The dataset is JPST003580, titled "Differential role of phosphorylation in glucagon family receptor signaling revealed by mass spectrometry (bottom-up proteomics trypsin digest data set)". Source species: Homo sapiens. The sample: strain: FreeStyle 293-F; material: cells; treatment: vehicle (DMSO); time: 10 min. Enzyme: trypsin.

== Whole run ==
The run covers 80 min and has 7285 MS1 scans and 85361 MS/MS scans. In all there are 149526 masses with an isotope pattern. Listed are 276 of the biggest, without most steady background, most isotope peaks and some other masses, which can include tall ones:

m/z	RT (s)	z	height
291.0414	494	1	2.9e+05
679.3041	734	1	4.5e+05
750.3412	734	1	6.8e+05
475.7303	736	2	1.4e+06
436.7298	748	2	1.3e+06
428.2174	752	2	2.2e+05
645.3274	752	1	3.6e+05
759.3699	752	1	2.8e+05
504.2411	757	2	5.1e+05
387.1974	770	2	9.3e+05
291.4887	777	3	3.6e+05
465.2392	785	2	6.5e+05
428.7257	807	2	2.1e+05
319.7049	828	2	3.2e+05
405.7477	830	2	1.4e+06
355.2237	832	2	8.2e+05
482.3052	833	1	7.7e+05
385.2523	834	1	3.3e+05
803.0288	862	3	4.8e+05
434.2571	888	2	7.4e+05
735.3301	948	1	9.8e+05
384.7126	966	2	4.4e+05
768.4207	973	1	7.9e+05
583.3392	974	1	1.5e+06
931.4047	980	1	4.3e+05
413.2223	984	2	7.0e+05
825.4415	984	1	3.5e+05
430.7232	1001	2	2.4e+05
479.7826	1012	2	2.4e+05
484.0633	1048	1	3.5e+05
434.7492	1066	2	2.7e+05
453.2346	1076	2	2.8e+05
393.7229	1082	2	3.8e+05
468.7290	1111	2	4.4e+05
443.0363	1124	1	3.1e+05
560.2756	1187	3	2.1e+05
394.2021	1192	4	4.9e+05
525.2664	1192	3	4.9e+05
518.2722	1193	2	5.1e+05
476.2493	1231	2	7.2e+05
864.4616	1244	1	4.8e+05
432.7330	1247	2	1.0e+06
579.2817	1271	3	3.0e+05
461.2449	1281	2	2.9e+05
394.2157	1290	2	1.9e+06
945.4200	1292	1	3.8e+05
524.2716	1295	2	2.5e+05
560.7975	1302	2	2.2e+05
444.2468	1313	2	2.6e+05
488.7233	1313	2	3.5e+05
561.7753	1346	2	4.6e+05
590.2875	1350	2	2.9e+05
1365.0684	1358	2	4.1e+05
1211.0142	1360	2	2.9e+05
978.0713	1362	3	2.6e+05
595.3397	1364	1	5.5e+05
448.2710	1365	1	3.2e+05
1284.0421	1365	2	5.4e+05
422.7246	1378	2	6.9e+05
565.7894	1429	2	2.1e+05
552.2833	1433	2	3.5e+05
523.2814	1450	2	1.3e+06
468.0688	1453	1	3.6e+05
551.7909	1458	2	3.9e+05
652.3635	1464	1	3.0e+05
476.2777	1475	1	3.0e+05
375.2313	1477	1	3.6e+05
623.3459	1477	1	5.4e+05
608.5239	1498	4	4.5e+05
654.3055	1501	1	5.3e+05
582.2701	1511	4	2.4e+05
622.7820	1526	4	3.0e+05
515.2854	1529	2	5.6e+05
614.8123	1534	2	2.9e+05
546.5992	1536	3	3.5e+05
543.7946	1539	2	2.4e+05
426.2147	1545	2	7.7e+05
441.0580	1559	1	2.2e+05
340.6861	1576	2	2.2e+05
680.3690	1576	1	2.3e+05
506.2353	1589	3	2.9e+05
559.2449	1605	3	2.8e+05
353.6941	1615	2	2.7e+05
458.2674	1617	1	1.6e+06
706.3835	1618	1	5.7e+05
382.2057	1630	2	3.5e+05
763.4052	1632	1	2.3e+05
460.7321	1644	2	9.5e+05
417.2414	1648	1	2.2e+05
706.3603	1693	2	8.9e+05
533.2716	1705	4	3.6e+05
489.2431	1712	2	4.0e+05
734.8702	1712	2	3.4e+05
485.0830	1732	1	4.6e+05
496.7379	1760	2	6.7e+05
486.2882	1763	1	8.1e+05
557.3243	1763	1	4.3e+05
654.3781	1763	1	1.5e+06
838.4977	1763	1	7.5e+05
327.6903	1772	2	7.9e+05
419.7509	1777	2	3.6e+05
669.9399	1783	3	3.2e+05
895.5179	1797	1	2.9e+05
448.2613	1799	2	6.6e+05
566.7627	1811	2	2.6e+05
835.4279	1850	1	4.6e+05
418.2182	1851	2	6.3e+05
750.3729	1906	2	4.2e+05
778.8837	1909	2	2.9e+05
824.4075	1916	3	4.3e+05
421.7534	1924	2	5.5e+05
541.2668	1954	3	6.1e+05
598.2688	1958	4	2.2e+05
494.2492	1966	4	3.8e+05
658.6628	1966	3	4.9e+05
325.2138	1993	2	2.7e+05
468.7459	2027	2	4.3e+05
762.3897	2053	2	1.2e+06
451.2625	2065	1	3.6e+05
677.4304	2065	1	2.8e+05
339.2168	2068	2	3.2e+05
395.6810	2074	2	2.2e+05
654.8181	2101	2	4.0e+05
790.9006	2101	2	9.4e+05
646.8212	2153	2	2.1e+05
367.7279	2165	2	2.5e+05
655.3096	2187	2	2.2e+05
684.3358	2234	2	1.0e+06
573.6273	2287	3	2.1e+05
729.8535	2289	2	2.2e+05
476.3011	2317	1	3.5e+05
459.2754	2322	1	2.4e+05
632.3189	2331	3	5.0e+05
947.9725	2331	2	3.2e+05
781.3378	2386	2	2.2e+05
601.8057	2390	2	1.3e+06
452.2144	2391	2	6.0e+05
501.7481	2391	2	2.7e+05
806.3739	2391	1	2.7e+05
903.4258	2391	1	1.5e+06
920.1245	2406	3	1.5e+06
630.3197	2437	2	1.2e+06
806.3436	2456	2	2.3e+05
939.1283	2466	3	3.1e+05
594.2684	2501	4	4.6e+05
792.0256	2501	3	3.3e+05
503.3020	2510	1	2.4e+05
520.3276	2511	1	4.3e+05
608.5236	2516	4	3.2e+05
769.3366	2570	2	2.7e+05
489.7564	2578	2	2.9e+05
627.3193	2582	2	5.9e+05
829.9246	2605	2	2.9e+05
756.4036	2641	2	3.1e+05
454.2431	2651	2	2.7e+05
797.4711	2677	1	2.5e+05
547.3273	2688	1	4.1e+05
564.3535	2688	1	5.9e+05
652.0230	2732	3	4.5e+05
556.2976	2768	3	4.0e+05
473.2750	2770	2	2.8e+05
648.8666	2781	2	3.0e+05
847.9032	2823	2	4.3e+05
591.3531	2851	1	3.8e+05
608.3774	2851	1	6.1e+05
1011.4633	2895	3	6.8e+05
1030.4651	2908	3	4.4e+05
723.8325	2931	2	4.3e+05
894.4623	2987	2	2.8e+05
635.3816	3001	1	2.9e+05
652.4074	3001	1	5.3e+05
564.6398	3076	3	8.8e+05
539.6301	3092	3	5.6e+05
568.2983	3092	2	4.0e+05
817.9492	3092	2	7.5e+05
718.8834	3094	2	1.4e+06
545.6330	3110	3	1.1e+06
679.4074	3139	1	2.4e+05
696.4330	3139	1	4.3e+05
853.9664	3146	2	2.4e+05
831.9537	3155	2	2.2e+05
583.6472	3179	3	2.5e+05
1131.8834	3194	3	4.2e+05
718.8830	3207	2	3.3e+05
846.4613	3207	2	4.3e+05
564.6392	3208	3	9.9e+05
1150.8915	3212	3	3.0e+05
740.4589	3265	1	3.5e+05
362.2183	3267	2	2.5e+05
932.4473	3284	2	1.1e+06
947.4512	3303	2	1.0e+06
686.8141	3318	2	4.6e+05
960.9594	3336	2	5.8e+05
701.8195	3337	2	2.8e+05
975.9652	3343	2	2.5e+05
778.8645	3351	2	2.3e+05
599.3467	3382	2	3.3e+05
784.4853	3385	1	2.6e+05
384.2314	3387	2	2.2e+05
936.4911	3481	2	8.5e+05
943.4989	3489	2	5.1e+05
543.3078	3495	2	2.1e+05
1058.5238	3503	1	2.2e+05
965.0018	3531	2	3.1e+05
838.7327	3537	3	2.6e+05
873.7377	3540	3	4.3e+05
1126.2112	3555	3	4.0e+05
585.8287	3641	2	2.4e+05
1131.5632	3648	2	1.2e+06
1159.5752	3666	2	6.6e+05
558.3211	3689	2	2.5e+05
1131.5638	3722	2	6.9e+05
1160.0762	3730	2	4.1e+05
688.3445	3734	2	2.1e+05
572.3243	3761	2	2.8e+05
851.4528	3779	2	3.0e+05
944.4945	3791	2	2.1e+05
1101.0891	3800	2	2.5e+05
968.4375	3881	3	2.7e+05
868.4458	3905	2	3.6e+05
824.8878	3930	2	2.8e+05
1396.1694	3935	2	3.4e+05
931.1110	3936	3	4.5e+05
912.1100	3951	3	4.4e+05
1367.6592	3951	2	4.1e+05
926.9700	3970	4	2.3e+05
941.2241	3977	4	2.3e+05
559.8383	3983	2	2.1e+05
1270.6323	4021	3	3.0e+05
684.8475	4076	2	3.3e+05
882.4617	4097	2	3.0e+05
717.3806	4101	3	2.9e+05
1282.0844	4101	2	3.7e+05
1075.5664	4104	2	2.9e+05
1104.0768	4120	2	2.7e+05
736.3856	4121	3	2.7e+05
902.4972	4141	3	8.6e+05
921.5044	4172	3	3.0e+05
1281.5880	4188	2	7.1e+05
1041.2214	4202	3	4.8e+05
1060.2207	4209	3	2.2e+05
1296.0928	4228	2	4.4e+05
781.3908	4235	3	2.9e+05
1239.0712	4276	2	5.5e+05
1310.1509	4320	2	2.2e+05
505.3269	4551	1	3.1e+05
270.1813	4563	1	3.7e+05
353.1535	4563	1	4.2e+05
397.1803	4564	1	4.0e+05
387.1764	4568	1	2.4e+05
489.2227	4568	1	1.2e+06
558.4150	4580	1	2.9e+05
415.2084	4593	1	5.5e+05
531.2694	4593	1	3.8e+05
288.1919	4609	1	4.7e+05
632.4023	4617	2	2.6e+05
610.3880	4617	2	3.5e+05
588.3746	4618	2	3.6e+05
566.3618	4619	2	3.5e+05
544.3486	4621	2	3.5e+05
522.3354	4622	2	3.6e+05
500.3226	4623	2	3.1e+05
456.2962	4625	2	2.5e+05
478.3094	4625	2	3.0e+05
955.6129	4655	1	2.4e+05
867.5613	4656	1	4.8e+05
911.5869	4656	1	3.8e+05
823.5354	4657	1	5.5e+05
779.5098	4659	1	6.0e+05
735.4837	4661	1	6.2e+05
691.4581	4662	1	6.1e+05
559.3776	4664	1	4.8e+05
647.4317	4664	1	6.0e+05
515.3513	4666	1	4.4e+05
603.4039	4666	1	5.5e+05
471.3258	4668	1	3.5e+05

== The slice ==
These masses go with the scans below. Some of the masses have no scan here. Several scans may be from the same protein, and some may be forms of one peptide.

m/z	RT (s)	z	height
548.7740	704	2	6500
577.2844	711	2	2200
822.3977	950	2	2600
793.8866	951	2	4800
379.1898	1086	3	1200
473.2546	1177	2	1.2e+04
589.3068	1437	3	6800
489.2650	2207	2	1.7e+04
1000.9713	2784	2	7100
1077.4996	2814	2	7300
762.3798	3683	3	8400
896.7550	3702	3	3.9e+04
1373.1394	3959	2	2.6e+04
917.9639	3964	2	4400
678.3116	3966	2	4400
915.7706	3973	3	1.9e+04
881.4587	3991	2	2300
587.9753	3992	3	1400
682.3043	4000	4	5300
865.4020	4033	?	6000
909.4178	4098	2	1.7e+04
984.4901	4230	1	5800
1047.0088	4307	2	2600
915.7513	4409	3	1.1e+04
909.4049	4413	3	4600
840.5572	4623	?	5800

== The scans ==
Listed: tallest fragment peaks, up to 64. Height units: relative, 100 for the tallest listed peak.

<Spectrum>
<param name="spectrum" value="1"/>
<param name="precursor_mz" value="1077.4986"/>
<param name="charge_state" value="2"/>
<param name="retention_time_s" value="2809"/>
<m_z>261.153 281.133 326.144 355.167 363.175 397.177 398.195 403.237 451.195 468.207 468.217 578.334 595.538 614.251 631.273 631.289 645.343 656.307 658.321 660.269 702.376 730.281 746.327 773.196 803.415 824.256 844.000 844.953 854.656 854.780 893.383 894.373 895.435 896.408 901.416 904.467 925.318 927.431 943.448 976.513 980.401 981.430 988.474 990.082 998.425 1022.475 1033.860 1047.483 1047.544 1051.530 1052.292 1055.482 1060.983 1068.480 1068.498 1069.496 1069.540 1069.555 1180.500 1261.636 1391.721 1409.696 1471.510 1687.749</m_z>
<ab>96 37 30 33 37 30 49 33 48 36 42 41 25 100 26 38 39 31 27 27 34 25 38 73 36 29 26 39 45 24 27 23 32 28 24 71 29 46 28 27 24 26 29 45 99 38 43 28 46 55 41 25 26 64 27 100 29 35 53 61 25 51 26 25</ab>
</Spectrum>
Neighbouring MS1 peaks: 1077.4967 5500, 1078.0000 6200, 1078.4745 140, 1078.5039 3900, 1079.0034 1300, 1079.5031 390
Candidates: {"[Carbamidomethyl]-GPNAAYDFSQAATTGELAANK": "75%", "something unlisted": "25%"}
From: Melanoma-associated antigen D1 (MAGED1, Q9Y5V3), if the peptide is right
Peak annotations: 261.153 -> y2, 403.237 -> y4, 645.343 -> y6, 702.376 -> y7, 803.415 -> y8, 904.467 -> y9, 1261.636 -> y13, 326.144 -> b3, 397.177 -> b4, 468.217 -> b5, 631.289 -> b6, 893.383 -> b8, 980.401 -> b9, 451.195 -> b5-NH3, 614.251 -> b6-NH3, 1068.498 -> parent-H2O^2

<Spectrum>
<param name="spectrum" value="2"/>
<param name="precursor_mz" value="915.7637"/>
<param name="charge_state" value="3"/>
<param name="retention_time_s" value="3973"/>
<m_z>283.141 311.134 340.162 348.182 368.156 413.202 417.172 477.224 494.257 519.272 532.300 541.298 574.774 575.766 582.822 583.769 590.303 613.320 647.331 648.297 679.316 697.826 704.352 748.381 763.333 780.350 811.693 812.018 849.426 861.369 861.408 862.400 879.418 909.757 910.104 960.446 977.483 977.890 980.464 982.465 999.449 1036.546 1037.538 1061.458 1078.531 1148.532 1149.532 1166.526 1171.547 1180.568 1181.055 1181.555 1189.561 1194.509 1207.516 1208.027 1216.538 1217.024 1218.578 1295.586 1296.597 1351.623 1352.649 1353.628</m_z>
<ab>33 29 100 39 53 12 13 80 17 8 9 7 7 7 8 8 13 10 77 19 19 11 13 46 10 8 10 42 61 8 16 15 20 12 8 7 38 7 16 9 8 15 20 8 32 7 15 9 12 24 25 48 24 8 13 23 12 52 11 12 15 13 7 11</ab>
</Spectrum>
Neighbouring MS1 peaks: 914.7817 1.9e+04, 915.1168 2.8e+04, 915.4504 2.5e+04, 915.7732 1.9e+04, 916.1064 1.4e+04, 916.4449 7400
Candidates: {"[Carbamidomethyl]-YFPDVTVTWEVDGTTQTTGIENSK": "60%", "YFPD[Carbamidomethyl]VTVTWEVDGTTQTTGIENSK": "10%", "something unlisted": "30%"}
The site of the modification is ambiguous.
Peak annotations (first sequence): 348.182 -> y3, 477.224 -> y4, 647.331 -> y6, 748.381 -> y7, 849.426 -> y8, 977.483 -> y9, 1078.531 -> y10, 1351.623 -> y13, 1189.561 -> y22^2, 368.156 -> b2, 780.350 -> b6, 879.418 -> b7, 980.464 -> b8, 1295.586 -> b10, 1218.578 -> y12-H2O, 1180.568 -> y22-H2O^2, 1181.055 -> y22-NH3^2, 861.408 -> b7-H2O, 1148.532 -> b9-H2O, 340.162 -> a2, 909.757 -> parent-H2O^3, 413.202 -> int. PDVT, 417.172 -> int. TWE, 1181.555 -> y22-NH3^2 13C, 1296.597 -> b10 13C

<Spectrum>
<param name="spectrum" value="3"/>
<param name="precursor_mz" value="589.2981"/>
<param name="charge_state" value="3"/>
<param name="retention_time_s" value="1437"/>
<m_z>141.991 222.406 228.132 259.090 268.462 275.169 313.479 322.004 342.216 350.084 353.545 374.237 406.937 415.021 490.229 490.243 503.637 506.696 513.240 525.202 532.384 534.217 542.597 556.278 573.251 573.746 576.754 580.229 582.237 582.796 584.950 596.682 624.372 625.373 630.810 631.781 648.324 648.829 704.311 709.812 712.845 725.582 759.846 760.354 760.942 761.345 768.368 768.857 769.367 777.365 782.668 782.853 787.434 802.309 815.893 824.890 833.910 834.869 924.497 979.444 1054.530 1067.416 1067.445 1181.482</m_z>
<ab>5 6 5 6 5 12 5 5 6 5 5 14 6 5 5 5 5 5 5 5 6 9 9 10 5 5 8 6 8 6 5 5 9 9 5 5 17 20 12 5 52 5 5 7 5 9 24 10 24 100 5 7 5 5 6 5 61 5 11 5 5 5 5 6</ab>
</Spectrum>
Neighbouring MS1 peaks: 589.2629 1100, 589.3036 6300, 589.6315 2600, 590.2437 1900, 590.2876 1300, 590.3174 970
Candidates: {"VLEENQEHYHIVQK": "99%"}
From: Nuclear pore complex protein Nup107 (NUP107, P57740)
Peak annotations: 275.169 -> y2, 374.237 -> y3, 624.372 -> y5, 787.434 -> y6, 924.497 -> y7, 648.324 -> y10^2, 712.845 -> y11^2, 777.365 -> y12^2, 833.910 -> y13^2, 556.278 -> y13^3, 979.444 -> b8, 490.229 -> b8^2, 582.796 -> y9-NH3^2, 768.368 -> y12-H2O^2, 768.857 -> y12-NH3^2, 824.890 -> y13-H2O^2, 631.781 -> b10-NH3^2, 228.132 -> int. VQ, 259.090 -> int. EE, 648.829 -> y10^2 13C

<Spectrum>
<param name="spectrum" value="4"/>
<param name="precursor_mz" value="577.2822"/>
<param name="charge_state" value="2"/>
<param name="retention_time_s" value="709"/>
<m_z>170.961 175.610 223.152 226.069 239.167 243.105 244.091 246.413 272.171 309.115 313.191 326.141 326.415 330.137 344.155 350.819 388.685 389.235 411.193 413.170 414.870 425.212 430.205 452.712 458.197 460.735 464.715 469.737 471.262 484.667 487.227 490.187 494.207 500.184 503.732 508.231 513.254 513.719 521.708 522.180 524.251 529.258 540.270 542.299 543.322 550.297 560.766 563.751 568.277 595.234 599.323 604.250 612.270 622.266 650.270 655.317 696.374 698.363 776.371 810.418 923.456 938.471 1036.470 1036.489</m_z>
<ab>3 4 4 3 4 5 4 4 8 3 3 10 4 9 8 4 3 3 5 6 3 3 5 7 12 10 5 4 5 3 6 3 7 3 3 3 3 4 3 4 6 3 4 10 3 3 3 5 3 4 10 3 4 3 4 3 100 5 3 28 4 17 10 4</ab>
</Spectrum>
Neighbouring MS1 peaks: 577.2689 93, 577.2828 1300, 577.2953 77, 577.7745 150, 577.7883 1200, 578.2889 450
Candidates: {"[Carbamidomethyl]-ASQNPGAAQPR": "85%", "something unlisted": "15%"}
From: Melanoma-associated antigen D1 (MAGED1, Q9Y5V3)
Peak annotations: 272.171 -> y2, 471.262 -> y4, 542.299 -> y5, 599.323 -> y6, 696.374 -> y7, 810.418 -> y8, 938.471 -> y9, 469.737 -> y9^2, 513.254 -> y10^2, 344.155 -> b3, 458.197 -> b4, 612.270 -> b6, 326.141 -> b3-H2O, 595.234 -> b6-NH3, 430.205 -> a4, 568.277 -> parent-H2O^2, 243.105 -> int. QN, 330.137 -> int. SQN, 425.212 -> int. PGAAQ

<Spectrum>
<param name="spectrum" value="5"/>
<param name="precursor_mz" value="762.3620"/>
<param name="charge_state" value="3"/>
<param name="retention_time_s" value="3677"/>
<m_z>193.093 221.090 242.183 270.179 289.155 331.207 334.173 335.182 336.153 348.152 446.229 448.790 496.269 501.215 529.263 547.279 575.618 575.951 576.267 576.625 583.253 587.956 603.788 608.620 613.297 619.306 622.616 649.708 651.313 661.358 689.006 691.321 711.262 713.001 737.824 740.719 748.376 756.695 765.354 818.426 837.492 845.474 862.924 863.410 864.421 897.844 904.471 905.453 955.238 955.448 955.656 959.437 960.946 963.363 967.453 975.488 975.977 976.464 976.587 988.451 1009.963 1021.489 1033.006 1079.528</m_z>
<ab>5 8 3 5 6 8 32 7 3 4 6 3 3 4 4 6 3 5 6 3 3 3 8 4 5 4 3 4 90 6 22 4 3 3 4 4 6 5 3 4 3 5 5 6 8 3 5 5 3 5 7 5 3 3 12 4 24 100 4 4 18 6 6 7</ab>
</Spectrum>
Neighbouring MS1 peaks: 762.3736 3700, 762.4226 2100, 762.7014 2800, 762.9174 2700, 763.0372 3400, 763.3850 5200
Candidates: unidentified

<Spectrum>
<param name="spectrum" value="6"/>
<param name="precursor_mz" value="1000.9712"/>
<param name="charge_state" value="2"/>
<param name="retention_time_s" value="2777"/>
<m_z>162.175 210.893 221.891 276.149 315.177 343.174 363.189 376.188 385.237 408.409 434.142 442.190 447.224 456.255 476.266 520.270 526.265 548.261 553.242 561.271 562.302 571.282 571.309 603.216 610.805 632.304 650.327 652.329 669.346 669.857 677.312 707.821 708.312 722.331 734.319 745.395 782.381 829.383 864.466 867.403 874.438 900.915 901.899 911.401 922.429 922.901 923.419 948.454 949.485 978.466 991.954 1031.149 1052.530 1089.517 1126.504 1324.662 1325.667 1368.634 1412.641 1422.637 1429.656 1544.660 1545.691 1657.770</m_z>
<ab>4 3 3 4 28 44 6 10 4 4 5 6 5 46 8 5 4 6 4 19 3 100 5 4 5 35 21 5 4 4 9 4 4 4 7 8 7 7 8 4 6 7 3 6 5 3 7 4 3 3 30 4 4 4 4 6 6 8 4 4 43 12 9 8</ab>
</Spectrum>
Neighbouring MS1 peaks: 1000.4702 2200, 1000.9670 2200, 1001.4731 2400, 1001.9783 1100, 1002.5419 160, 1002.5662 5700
Candidates: {"SLAFEEGSQSTTISSLSEK": "90%"}
From: Serine-protein kinase ATM (ATM, Q13315)
Peak annotations: 276.149 -> y2, 363.189 -> y3, 476.266 -> y4, 650.327 -> y6, 864.466 -> y8, 1052.530 -> y10, 1324.662 -> y13, 900.915 -> y17^2, 548.261 -> b5, 677.312 -> b6, 734.319 -> b7, 745.395 -> y7-H2O, 948.454 -> y18-H2O^2, 520.270 -> a5, 991.954 -> parent-H2O^2, 1325.667 -> y13 13C

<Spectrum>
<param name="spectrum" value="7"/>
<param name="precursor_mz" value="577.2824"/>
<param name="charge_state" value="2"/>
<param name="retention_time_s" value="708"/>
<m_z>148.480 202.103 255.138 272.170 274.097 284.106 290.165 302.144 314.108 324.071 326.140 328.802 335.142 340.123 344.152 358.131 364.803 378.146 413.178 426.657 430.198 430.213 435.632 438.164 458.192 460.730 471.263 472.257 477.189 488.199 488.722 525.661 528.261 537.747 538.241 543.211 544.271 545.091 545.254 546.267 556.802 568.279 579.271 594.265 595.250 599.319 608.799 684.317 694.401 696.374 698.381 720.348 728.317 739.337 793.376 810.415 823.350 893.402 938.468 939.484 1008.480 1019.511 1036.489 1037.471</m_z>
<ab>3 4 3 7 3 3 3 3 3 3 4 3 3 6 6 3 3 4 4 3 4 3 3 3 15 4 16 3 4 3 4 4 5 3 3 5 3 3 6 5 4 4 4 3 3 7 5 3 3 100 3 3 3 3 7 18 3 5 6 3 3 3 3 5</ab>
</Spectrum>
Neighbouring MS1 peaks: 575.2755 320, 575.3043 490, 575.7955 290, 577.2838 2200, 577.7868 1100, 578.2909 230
Same precursor as scan 4 and at about the same time. Recurring here: that scan's b3, b4, y2, y4, y6, y7, y8 and y9.
Candidates: {"[Carbamidomethyl]-ASQNPGAAQPR": "75%", "something unlisted": "25%"}
From: Melanoma-associated antigen D1 (MAGED1, Q9Y5V3), if the peptide is right
Peak annotations: 272.170 -> y2, 471.263 -> y4, 599.319 -> y6, 696.374 -> y7, 810.415 -> y8, 938.468 -> y9, 344.152 -> b3, 458.192 -> b4, 255.138 -> y2-NH3, 793.376 -> y8-NH3, 1008.480 -> y10-NH3, 326.140 -> b3-H2O, 594.265 -> b6-H2O, 595.250 -> b6-NH3, 430.198 -> a4, 568.279 -> parent-H2O^2

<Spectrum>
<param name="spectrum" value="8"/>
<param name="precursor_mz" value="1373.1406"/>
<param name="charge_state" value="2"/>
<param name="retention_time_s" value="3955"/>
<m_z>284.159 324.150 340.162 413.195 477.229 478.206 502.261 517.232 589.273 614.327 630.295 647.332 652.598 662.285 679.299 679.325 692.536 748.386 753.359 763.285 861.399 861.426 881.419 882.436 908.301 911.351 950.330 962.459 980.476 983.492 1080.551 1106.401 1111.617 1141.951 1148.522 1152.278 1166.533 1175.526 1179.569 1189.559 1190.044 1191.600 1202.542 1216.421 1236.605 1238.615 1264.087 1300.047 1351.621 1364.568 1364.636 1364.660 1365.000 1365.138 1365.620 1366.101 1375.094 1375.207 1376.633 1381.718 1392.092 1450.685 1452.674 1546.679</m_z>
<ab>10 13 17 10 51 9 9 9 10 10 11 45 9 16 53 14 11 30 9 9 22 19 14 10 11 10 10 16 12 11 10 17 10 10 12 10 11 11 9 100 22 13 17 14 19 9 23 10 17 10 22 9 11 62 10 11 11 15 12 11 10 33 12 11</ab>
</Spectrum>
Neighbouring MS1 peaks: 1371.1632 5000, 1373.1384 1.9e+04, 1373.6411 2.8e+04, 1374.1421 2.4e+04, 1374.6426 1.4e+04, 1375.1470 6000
Candidates: {"[Carbamidomethyl]-YFPDVTVTWEVDGTTQTTGIENSK": "40%", "something unlisted": "60%"}
Peak annotations: 477.229 -> y4, 647.332 -> y6, 748.386 -> y7, 1179.569 -> y11, 1236.605 -> y12, 1351.621 -> y13, 1450.685 -> y14, 983.492 -> y18^2, 1189.559 -> y22^2, 679.299 -> b5, 980.476 -> b8, 1166.533 -> b9, 630.295 -> y6-NH3, 861.426 -> b7-H2O, 962.459 -> b8-H2O, 1148.522 -> b9-H2O, 1376.633 -> b11-H2O, 340.162 -> a2, 1364.636 -> parent-NH3^2, 1365.138 -> parent-NH3^2 13C

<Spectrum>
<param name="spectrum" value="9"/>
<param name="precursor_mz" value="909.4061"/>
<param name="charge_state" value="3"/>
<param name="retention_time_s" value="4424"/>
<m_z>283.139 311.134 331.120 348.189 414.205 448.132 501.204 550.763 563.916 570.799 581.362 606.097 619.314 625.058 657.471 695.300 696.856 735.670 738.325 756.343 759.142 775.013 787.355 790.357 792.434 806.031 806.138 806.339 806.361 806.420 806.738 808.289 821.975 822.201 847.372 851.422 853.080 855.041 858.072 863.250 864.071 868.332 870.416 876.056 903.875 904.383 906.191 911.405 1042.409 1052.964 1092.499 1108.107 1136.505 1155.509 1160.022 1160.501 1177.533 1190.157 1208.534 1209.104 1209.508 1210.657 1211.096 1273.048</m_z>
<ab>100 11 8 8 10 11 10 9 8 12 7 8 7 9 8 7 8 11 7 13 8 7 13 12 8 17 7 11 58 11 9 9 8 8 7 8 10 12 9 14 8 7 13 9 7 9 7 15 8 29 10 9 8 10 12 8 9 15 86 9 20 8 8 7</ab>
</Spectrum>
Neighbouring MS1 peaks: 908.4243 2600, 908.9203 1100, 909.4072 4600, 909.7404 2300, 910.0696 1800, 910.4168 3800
Candidates: unidentified

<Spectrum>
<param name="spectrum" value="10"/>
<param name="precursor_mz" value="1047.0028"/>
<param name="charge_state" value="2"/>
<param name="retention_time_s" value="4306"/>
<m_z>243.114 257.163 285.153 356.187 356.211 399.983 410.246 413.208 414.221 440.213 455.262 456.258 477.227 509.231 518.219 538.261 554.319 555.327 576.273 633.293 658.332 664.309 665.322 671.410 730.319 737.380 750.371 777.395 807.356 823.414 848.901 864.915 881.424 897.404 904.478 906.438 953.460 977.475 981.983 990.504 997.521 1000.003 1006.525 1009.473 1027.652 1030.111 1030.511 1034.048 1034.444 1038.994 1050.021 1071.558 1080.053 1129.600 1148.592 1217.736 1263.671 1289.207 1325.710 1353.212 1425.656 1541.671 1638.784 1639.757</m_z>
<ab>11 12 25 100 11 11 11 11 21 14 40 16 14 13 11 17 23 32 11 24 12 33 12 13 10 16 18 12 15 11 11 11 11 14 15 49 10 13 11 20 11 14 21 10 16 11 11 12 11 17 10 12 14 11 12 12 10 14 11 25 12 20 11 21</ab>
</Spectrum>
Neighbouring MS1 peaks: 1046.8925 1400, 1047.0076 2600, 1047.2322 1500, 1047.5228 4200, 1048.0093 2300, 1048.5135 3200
Candidates: {"[Carbamidomethyl]-LNAVVNDFWAEISESVDK": "75%", "something unlisted": "25%"}
From: 26S proteasome non-ATPase regulatory subunit 1 (PSMD1, Q99460), if the peptide is right
Peak annotations: 664.309 -> y6, 777.395 -> y7, 906.438 -> y8, 977.475 -> y9, 1425.656 -> y12, 1638.784 -> y14, 285.153 -> b2, 356.187 -> b3, 455.262 -> b4, 554.319 -> b5, 953.460 -> y17-NH3^2, 257.163 -> a2

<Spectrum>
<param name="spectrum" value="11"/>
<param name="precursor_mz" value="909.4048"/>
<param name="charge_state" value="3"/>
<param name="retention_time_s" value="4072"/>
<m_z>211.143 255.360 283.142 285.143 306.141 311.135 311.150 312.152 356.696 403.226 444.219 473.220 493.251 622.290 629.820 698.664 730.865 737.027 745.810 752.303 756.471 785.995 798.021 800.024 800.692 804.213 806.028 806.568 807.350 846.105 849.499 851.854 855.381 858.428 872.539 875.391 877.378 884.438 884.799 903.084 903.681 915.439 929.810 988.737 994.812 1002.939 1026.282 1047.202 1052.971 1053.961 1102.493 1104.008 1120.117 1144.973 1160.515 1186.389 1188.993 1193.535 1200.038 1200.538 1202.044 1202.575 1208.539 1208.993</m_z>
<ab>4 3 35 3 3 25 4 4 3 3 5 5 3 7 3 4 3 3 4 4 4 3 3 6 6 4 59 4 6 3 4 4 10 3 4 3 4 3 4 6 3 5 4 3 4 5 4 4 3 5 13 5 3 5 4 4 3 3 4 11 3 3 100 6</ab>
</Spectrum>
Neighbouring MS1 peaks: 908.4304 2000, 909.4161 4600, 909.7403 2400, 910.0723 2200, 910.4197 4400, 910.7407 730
Candidates: none found

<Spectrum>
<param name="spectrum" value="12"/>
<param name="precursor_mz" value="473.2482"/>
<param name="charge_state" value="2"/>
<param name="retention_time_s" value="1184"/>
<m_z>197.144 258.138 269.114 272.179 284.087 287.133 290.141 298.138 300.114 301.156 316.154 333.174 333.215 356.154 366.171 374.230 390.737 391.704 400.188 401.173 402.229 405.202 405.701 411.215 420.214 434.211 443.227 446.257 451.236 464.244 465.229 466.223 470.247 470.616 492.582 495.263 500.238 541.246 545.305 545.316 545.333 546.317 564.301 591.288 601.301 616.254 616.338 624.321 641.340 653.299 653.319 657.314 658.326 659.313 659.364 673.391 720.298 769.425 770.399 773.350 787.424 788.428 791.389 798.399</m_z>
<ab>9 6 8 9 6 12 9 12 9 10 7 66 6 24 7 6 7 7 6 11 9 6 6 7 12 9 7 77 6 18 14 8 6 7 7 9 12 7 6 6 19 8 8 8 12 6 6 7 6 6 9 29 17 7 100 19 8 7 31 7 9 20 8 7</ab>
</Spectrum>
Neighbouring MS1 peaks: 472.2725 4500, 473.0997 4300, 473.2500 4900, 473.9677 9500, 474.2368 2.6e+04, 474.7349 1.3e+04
Candidates: {"[Carbamidomethyl]-TQNVLGEK": "90%"}
From: Small ribosomal subunit protein uS3 (RPS3, P23396)
Peak annotations: 333.174 -> y3, 446.257 -> y4, 545.333 -> y5, 659.364 -> y6, 787.424 -> y7, 287.133 -> b2, 401.173 -> b3, 500.238 -> b4, 258.138 -> y2-H2O, 316.154 -> y3-NH3, 769.425 -> y7-H2O, 770.399 -> y7-NH3, 653.319 -> b6-NH3, 464.244 -> parent-H2O^2

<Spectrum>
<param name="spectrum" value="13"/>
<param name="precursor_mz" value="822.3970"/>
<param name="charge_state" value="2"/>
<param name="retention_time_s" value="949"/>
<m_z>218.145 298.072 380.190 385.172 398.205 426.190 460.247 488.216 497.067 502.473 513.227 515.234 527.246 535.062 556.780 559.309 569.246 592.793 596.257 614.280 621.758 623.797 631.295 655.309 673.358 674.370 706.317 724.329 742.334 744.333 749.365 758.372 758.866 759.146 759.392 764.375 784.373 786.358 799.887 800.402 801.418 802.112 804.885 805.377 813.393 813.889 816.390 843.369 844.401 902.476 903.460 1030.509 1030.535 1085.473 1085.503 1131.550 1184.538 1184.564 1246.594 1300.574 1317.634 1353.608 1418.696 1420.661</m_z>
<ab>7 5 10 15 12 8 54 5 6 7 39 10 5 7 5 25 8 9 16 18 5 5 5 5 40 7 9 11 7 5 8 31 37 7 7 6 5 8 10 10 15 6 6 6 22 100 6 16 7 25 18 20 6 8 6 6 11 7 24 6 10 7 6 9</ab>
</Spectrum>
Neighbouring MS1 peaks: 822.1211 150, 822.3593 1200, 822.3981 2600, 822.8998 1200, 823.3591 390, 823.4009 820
Candidates: {"[Carbamidomethyl]-APTADTQTQNVNQAK": "90%"}
From: Melanoma-associated antigen D1 (MAGED1, Q9Y5V3)
Peak annotations: 460.247 -> y4, 559.309 -> y5, 673.358 -> y6, 801.418 -> y7, 902.476 -> y8, 1030.535 -> y9, 1246.594 -> y11, 623.797 -> y11^2, 1317.634 -> y12, 1418.696 -> y13, 758.372 -> y14^2, 398.205 -> b4, 513.227 -> b5, 614.280 -> b6, 742.334 -> b7, 843.369 -> b8, 1085.473 -> b10, 1184.564 -> b11, 749.365 -> y14-H2O^2, 380.190 -> b4-H2O, 596.257 -> b6-H2O, 724.329 -> b7-H2O, 813.393 -> parent-H2O^2, 813.889 -> parent-NH3^2, 385.172 -> int. PTAD, 758.866 -> y14^2 13C

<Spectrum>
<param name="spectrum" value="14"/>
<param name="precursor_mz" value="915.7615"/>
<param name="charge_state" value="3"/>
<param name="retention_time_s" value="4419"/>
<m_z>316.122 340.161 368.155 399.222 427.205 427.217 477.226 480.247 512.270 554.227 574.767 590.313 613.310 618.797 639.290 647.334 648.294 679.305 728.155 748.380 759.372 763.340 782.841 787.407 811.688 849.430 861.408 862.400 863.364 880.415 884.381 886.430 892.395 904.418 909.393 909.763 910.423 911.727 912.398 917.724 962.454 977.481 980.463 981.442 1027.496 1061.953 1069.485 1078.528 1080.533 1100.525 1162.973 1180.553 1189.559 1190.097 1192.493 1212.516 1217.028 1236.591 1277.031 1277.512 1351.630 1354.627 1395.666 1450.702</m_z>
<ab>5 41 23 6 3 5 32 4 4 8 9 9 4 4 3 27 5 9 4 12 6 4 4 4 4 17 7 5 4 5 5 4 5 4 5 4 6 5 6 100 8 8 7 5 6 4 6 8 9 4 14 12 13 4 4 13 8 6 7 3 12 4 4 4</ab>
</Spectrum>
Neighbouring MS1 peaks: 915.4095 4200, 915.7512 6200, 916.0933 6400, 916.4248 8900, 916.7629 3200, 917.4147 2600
Candidates: {"[Carbamidomethyl]-YFPDVTVTWEVDGTTQTTGIENSK": "70%", "something unlisted": "30%"}
Peak annotations: 477.226 -> y4, 590.313 -> y5, 647.334 -> y6, 748.380 -> y7, 849.430 -> y8, 977.481 -> y9, 1078.528 -> y10, 1236.591 -> y12, 618.797 -> y12^2, 1351.630 -> y13, 1450.702 -> y14, 1189.559 -> y22^2, 368.155 -> b2, 679.305 -> b5, 980.463 -> b8, 480.247 -> y9-H2O^2, 1180.553 -> y22-H2O^2, 861.408 -> b7-H2O, 962.454 -> b8-H2O, 340.161 -> a2, 909.763 -> parent-H2O^3, 512.270 -> int. PDVTV, 613.310 -> int. PDVTVT

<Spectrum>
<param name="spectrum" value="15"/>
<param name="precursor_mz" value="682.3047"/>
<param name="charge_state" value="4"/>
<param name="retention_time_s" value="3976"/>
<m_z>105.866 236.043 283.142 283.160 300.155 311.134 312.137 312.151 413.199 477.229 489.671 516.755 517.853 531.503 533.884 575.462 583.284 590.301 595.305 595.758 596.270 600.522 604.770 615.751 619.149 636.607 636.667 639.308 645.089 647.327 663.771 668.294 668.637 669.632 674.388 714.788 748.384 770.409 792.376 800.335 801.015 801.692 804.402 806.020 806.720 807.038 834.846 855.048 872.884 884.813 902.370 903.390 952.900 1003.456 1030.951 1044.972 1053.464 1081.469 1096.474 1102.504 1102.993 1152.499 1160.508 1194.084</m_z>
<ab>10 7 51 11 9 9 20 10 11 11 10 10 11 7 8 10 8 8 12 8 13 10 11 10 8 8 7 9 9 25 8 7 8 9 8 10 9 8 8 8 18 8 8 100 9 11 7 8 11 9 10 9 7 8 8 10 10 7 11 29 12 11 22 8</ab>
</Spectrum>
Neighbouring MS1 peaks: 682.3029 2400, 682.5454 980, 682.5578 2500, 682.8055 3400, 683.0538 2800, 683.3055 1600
Candidates: {"YFPDVTVTWEVDGTTQTTGIENSK and a potassium ion in place of a proton (+37.956 Da), position not fixed by the fragments": "40%", "something unlisted": "60%"}
Peak annotations: 477.229 -> y4, 647.327 -> y6, 748.384 -> y7, 590.301 -> y11^2, 952.900 -> y17^2, 1102.504 -> y20^2, 311.134 -> b2, 800.335 -> y15-H2O^2, 804.402 -> b7-H2O, 283.142 -> a2, 300.155 -> int. GIE, 312.151 -> int. PDV, 413.199 -> int. PDVT

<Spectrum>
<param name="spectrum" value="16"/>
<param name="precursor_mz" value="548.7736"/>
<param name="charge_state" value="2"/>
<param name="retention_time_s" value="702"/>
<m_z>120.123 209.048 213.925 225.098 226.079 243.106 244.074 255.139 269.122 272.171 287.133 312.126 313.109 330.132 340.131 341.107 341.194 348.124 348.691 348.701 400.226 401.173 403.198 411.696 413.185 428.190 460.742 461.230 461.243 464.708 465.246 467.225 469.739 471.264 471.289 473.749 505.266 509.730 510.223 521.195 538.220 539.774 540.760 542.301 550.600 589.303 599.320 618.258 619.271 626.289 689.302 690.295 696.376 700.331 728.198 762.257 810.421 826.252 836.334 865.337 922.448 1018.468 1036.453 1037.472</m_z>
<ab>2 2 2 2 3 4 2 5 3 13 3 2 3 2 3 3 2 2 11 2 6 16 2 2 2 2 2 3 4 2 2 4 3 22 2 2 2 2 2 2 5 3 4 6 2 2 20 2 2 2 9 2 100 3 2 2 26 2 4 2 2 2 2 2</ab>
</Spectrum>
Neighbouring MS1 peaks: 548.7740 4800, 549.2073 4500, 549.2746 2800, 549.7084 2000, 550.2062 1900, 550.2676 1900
Relative to scan 4, the neutral mass is about 57.02 Da lighter. The peaks in common include that scan's y2, y4, y5, y6, y7, y8 and y9^2. Moved by the same mass: that scan's b3 to 287.133, b4 to 401.173.
Candidates: {"ASQNPGAAQPR": "99%"}
From: Melanoma-associated antigen D1 (MAGED1, Q9Y5V3)
Peak annotations: 272.171 -> y2, 400.226 -> y3, 471.264 -> y4, 542.301 -> y5, 599.320 -> y6, 696.376 -> y7, 348.691 -> y7^2, 810.421 -> y8, 469.739 -> y9^2, 287.133 -> b3, 401.173 -> b4, 626.289 -> b7, 922.448 -> b10, 255.139 -> y2-NH3, 461.230 -> y9-NH3^2, 269.122 -> b3-H2O, 538.220 -> b6-NH3, 539.774 -> parent-H2O^2, 243.106 -> int. QN
Apparently also in the isolation window: NM[Oxidation]M[Oxidation]AAC[Carbamidomethyl]DPR (2+, m/z 549.21): 618.258 -> y5, 689.302 -> y6, 826.252 -> b7, 836.334 -> y7

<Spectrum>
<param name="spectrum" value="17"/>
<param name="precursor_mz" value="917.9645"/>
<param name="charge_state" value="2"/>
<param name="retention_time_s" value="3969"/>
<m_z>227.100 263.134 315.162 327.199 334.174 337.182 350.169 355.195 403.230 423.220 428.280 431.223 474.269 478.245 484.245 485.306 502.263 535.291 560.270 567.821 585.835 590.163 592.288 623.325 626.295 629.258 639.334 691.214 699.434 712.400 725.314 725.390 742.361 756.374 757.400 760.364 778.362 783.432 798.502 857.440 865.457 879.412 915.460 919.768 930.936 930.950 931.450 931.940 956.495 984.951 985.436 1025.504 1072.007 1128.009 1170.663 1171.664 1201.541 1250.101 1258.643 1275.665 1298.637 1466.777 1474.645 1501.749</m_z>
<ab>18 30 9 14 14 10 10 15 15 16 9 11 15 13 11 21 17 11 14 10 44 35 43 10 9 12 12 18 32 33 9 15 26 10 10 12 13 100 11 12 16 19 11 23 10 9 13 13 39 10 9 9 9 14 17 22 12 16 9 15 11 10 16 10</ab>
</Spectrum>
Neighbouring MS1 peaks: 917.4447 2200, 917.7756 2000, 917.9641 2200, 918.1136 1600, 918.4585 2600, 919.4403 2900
Candidates: {"GYLPEPVTVTWNSGTLT": "99%"}
Peak annotations: 478.245 -> y5, 592.288 -> y6, 778.362 -> y7, 879.412 -> y8, 1275.665 -> y12, 334.174 -> b3, 431.223 -> b4, 560.270 -> b5, 756.374 -> b7, 857.440 -> b8, 956.495 -> b9, 1501.749 -> b14, 760.364 -> y7-H2O, 1258.643 -> y12-NH3, 403.230 -> a4, 423.220 -> int. PEPV

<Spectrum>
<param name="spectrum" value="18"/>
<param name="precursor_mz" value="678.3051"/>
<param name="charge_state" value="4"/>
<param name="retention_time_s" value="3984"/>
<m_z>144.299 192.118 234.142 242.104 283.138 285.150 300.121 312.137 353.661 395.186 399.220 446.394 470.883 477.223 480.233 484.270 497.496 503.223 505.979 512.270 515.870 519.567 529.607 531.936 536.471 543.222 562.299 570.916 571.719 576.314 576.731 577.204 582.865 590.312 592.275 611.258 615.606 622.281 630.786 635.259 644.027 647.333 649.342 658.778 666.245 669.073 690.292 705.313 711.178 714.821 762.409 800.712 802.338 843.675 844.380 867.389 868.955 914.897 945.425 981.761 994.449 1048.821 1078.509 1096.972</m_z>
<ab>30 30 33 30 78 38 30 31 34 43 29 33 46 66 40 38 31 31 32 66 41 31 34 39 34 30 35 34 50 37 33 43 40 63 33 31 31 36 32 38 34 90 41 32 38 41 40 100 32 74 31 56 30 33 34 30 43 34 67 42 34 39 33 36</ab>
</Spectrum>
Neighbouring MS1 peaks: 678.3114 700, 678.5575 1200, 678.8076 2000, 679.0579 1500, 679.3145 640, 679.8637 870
Candidates: no confident match

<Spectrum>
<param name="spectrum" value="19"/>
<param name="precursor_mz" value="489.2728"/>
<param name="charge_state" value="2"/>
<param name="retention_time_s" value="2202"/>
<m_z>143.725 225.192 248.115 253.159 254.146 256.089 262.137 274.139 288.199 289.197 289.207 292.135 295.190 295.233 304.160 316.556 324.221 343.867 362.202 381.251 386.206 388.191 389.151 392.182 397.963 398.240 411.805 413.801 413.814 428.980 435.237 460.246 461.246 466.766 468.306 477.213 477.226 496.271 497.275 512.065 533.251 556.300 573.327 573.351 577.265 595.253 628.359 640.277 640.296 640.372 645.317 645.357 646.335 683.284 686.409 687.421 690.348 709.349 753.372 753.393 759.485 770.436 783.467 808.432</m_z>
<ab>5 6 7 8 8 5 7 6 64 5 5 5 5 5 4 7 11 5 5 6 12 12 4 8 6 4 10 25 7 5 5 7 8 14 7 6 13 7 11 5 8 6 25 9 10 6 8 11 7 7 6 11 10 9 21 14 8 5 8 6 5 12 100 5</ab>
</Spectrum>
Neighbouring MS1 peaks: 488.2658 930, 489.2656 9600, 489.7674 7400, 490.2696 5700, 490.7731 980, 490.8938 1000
Candidates: {"[Carbamidomethyl]-HPLLGDLR": "65%", "H[Carbamidomethyl]PLLGDLR": "25%"}
The site of the modification is ambiguous.
From: Melanoma-associated antigen D1 (MAGED1, Q9Y5V3)
Peak annotations (first sequence): 288.199 -> y2, 460.246 -> y4, 573.327 -> y5, 686.409 -> y6, 783.467 -> y7, 292.135 -> b2, 690.348 -> b6, 556.300 -> y5-NH3, 324.221 -> int. PLL, 496.271 -> int. PLLGD

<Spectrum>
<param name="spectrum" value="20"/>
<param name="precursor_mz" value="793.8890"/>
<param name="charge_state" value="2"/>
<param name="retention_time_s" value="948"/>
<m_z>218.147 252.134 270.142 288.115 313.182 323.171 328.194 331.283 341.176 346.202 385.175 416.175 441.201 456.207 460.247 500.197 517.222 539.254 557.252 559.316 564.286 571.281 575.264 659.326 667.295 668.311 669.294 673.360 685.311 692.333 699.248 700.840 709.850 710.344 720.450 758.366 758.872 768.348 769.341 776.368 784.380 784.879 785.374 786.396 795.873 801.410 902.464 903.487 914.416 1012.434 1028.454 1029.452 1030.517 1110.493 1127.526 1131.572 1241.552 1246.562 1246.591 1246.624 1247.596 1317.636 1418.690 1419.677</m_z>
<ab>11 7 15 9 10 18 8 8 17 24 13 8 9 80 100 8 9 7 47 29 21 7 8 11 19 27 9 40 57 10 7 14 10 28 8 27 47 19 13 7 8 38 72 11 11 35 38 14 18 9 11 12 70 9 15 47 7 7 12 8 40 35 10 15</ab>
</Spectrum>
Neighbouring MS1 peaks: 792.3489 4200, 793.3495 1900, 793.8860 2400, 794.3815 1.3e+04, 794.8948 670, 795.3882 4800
Relative to scan 13, this peptide measures about 57.02 Da lighter. Recurring here: that scan's y6, y7, y8, y9, y11, y12, y13 and y14^2. Shifted by that mass: scan 13's b5 to 456.207, b6 to 557.252, b7 to 685.311, b10 to 1028.454, b11 to 1127.526.
Candidates: {"APTADTQTQNVNQAK": "99%"}
From: Melanoma-associated antigen D1 (MAGED1, Q9Y5V3)
Peak annotations: 218.147 -> y2, 346.202 -> y3, 460.247 -> y4, 559.316 -> y5, 673.360 -> y6, 801.410 -> y7, 902.464 -> y8, 1030.517 -> y9, 1131.572 -> y10, 1246.591 -> y11, 1317.636 -> y12, 659.326 -> y12^2, 1418.690 -> y13, 709.850 -> y13^2, 758.366 -> y14^2, 270.142 -> b3, 341.176 -> b4, 456.207 -> b5, 557.252 -> b6, 685.311 -> b7, 914.416 -> b9, 1028.454 -> b10, 1127.526 -> b11, 1241.552 -> b12, 328.194 -> y3-H2O, 784.380 -> y7-NH3, 700.840 -> y13-H2O^2, 252.134 -> b3-H2O, 323.171 -> b4-H2O, 667.295 -> b7-H2O, 768.348 -> b8-H2O, 769.341 -> b8-NH3, 1110.493 -> b11-NH3, 313.182 -> a4, 784.879 -> parent-H2O^2, 785.374 -> parent-NH3^2, 288.115 -> int. TAD, 416.175 -> int. ADTQ, 758.872 -> y14^2 13C, 1029.452 -> b10 13C

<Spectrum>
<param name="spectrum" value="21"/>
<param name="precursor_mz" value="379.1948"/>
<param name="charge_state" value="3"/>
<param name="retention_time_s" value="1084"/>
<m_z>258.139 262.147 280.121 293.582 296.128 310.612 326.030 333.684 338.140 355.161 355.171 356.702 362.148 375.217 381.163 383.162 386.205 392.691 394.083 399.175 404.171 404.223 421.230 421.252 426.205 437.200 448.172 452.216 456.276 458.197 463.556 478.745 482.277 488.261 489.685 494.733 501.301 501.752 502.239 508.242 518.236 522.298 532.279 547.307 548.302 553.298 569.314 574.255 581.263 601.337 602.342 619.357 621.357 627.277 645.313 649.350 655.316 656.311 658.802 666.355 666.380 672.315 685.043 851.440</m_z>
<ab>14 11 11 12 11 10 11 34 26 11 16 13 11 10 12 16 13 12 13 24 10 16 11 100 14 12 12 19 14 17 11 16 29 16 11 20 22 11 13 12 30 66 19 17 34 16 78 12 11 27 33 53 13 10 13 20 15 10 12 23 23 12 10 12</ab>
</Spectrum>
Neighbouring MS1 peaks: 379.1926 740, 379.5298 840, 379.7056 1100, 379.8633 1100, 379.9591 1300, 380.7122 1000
Candidates: {"HFNAPSH[Carbamidomethyl]IR": "60%", "something unlisted": "40%"}
From: Large ribosomal subunit protein uL24 (RPL26, P61254), if the peptide is right
Peak annotations: 482.277 -> y3, 569.314 -> y4, 666.380 -> y5, 333.684 -> y5^2, 851.440 -> y7, 399.175 -> b3, 649.350 -> y5-NH3, 381.163 -> b3-H2O

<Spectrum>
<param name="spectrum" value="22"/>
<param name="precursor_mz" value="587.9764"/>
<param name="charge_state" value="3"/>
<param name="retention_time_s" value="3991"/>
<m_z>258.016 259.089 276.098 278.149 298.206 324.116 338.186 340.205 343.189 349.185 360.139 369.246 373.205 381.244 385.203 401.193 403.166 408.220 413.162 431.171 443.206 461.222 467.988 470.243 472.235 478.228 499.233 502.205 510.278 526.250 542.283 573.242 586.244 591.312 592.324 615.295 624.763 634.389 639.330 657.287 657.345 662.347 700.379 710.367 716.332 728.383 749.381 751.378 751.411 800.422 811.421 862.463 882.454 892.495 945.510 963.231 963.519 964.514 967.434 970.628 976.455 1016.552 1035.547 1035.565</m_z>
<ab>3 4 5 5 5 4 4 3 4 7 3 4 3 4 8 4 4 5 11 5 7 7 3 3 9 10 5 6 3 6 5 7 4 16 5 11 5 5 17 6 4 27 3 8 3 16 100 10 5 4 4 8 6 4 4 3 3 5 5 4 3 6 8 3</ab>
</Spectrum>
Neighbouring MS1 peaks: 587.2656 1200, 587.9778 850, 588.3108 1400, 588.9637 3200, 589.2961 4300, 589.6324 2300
Candidates: {"LLAEETAATISAIEAMK": "99%"}
From: Myosin phosphatase Rho-interacting protein (MPRIP, Q6WCQ1)
Peak annotations: 278.149 -> y2, 349.185 -> y3, 478.228 -> y4, 591.312 -> y5, 662.347 -> y6, 749.381 -> y7, 862.463 -> y8, 963.519 -> y9, 298.206 -> b3, 657.345 -> b6, 728.383 -> b7, 945.510 -> y9-H2O, 1016.552 -> y10-H2O, 639.330 -> b6-H2O, 710.367 -> b7-H2O, 882.454 -> b9-H2O, 700.379 -> a7, 259.089 -> int. EE, 360.139 -> int. EET, 373.205 -> int. ATIS, 385.203 -> int. AIEA, 431.171 -> int. AEET, 443.206 -> int. LAEE

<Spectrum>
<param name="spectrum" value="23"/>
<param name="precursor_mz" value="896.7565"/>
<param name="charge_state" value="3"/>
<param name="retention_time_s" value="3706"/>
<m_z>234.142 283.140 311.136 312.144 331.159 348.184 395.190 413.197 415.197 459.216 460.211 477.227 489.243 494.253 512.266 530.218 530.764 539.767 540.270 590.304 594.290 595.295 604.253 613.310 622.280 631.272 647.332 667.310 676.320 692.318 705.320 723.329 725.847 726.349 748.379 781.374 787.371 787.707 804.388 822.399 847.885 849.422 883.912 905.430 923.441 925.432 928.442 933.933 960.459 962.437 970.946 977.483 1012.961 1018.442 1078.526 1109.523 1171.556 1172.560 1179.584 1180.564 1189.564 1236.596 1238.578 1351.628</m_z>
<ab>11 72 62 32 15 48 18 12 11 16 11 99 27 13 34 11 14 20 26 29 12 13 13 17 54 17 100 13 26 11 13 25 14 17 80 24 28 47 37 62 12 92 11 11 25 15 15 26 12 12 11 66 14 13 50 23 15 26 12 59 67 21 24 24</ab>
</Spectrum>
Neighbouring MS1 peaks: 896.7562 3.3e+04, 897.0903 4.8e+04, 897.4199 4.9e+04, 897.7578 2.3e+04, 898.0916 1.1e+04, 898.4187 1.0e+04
Candidates: {"YFPDVTVTWEVDGTTQTTGIENSK": "99%"}
Peak annotations: 234.142 -> y2, 348.184 -> y3, 477.227 -> y4, 590.304 -> y5, 647.332 -> y6, 748.379 -> y7, 849.422 -> y8, 977.483 -> y9, 489.243 -> y9^2, 1078.526 -> y10, 539.767 -> y10^2, 1179.584 -> y11, 1236.596 -> y12, 1351.628 -> y13, 676.320 -> y13^2, 725.847 -> y14^2, 933.933 -> y17^2, 1189.564 -> y22^2, 311.136 -> b2, 622.280 -> b5, 723.329 -> b6, 822.399 -> b7, 923.441 -> b8, 1109.523 -> b9, 1238.578 -> b10, 331.159 -> y3-NH3, 459.216 -> y4-H2O, 960.459 -> y9-NH3, 530.764 -> y10-H2O^2, 667.310 -> y13-H2O^2, 781.374 -> y15-H2O^2, 925.432 -> y17-NH3^2, 1180.564 -> y22-H2O^2, 705.320 -> b6-H2O, 804.388 -> b7-H2O, 905.430 -> b8-H2O, 283.140 -> a2, 594.290 -> a5, 413.197 -> int. PDVT, 415.197 -> int. WEV, 512.266 -> int. PDVTV, 530.218 -> int. WEVD, 613.310 -> int. PDVTVT, 540.270 -> y10^2 13C, 726.349 -> y14^2 13C

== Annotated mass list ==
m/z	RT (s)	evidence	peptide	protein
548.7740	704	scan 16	ASQNPGAAQPR	MAGED1
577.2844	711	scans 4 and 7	[Carbamidomethyl]-ASQNPGAAQPR	MAGED1
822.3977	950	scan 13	[Carbamidomethyl]-APTADTQTQNVNQAK	MAGED1
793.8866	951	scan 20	APTADTQTQNVNQAK	MAGED1
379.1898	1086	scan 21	HFNAPSH[Carbamidomethyl]IR (uncertain)	RPL26, if the peptide is right
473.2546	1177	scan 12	[Carbamidomethyl]-TQNVLGEK	RPS3
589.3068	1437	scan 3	VLEENQEHYHIVQK	NUP107
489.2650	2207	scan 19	[Carbamidomethyl]-HPLLGDLR (site uncertain)	MAGED1
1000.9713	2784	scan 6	SLAFEEGSQSTTISSLSEK	ATM
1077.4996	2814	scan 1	[Carbamidomethyl]-GPNAAYDFSQAATTGELAANK (uncertain)	MAGED1, if the peptide is right
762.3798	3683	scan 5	not assigned	-
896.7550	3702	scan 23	YFPDVTVTWEVDGTTQTTGIENSK	-
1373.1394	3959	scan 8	[Carbamidomethyl]-YFPDVTVTWEVDGTTQTTGIENSK (only a guess)	-
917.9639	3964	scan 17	GYLPEPVTVTWNSGTLT	-
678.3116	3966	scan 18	not assigned	-
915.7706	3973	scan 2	[Carbamidomethyl]-YFPDVTVTWEVDGTTQTTGIENSK (uncertain)	-
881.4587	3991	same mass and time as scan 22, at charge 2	LLAEETAATISAIEAMK	MPRIP
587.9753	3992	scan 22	LLAEETAATISAIEAMK	MPRIP
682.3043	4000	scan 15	YFPDVTVTWEVDGTTQTTGIENSK plus a potassium ion in place of a proton (+37.956 Da), site not determined (only a guess)	-
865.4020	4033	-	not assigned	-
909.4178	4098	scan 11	not assigned	-
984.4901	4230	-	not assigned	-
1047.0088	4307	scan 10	[Carbamidomethyl]-LNAVVNDFWAEISESVDK (uncertain)	PSMD1, if the peptide is right
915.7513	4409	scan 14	[Carbamidomethyl]-YFPDVTVTWEVDGTTQTTGIENSK (uncertain)	-
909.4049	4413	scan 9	not assigned	-
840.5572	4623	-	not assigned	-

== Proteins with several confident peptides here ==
- Scans 4, 13, 16, 19 and 20: 3 peptides of Melanoma-associated antigen D1 (MAGED1, Q9Y5V3). These scans cover residues 190-204, 456-466 and 597-604 of its 778 residues. Scans 1 and 7 may belong here too.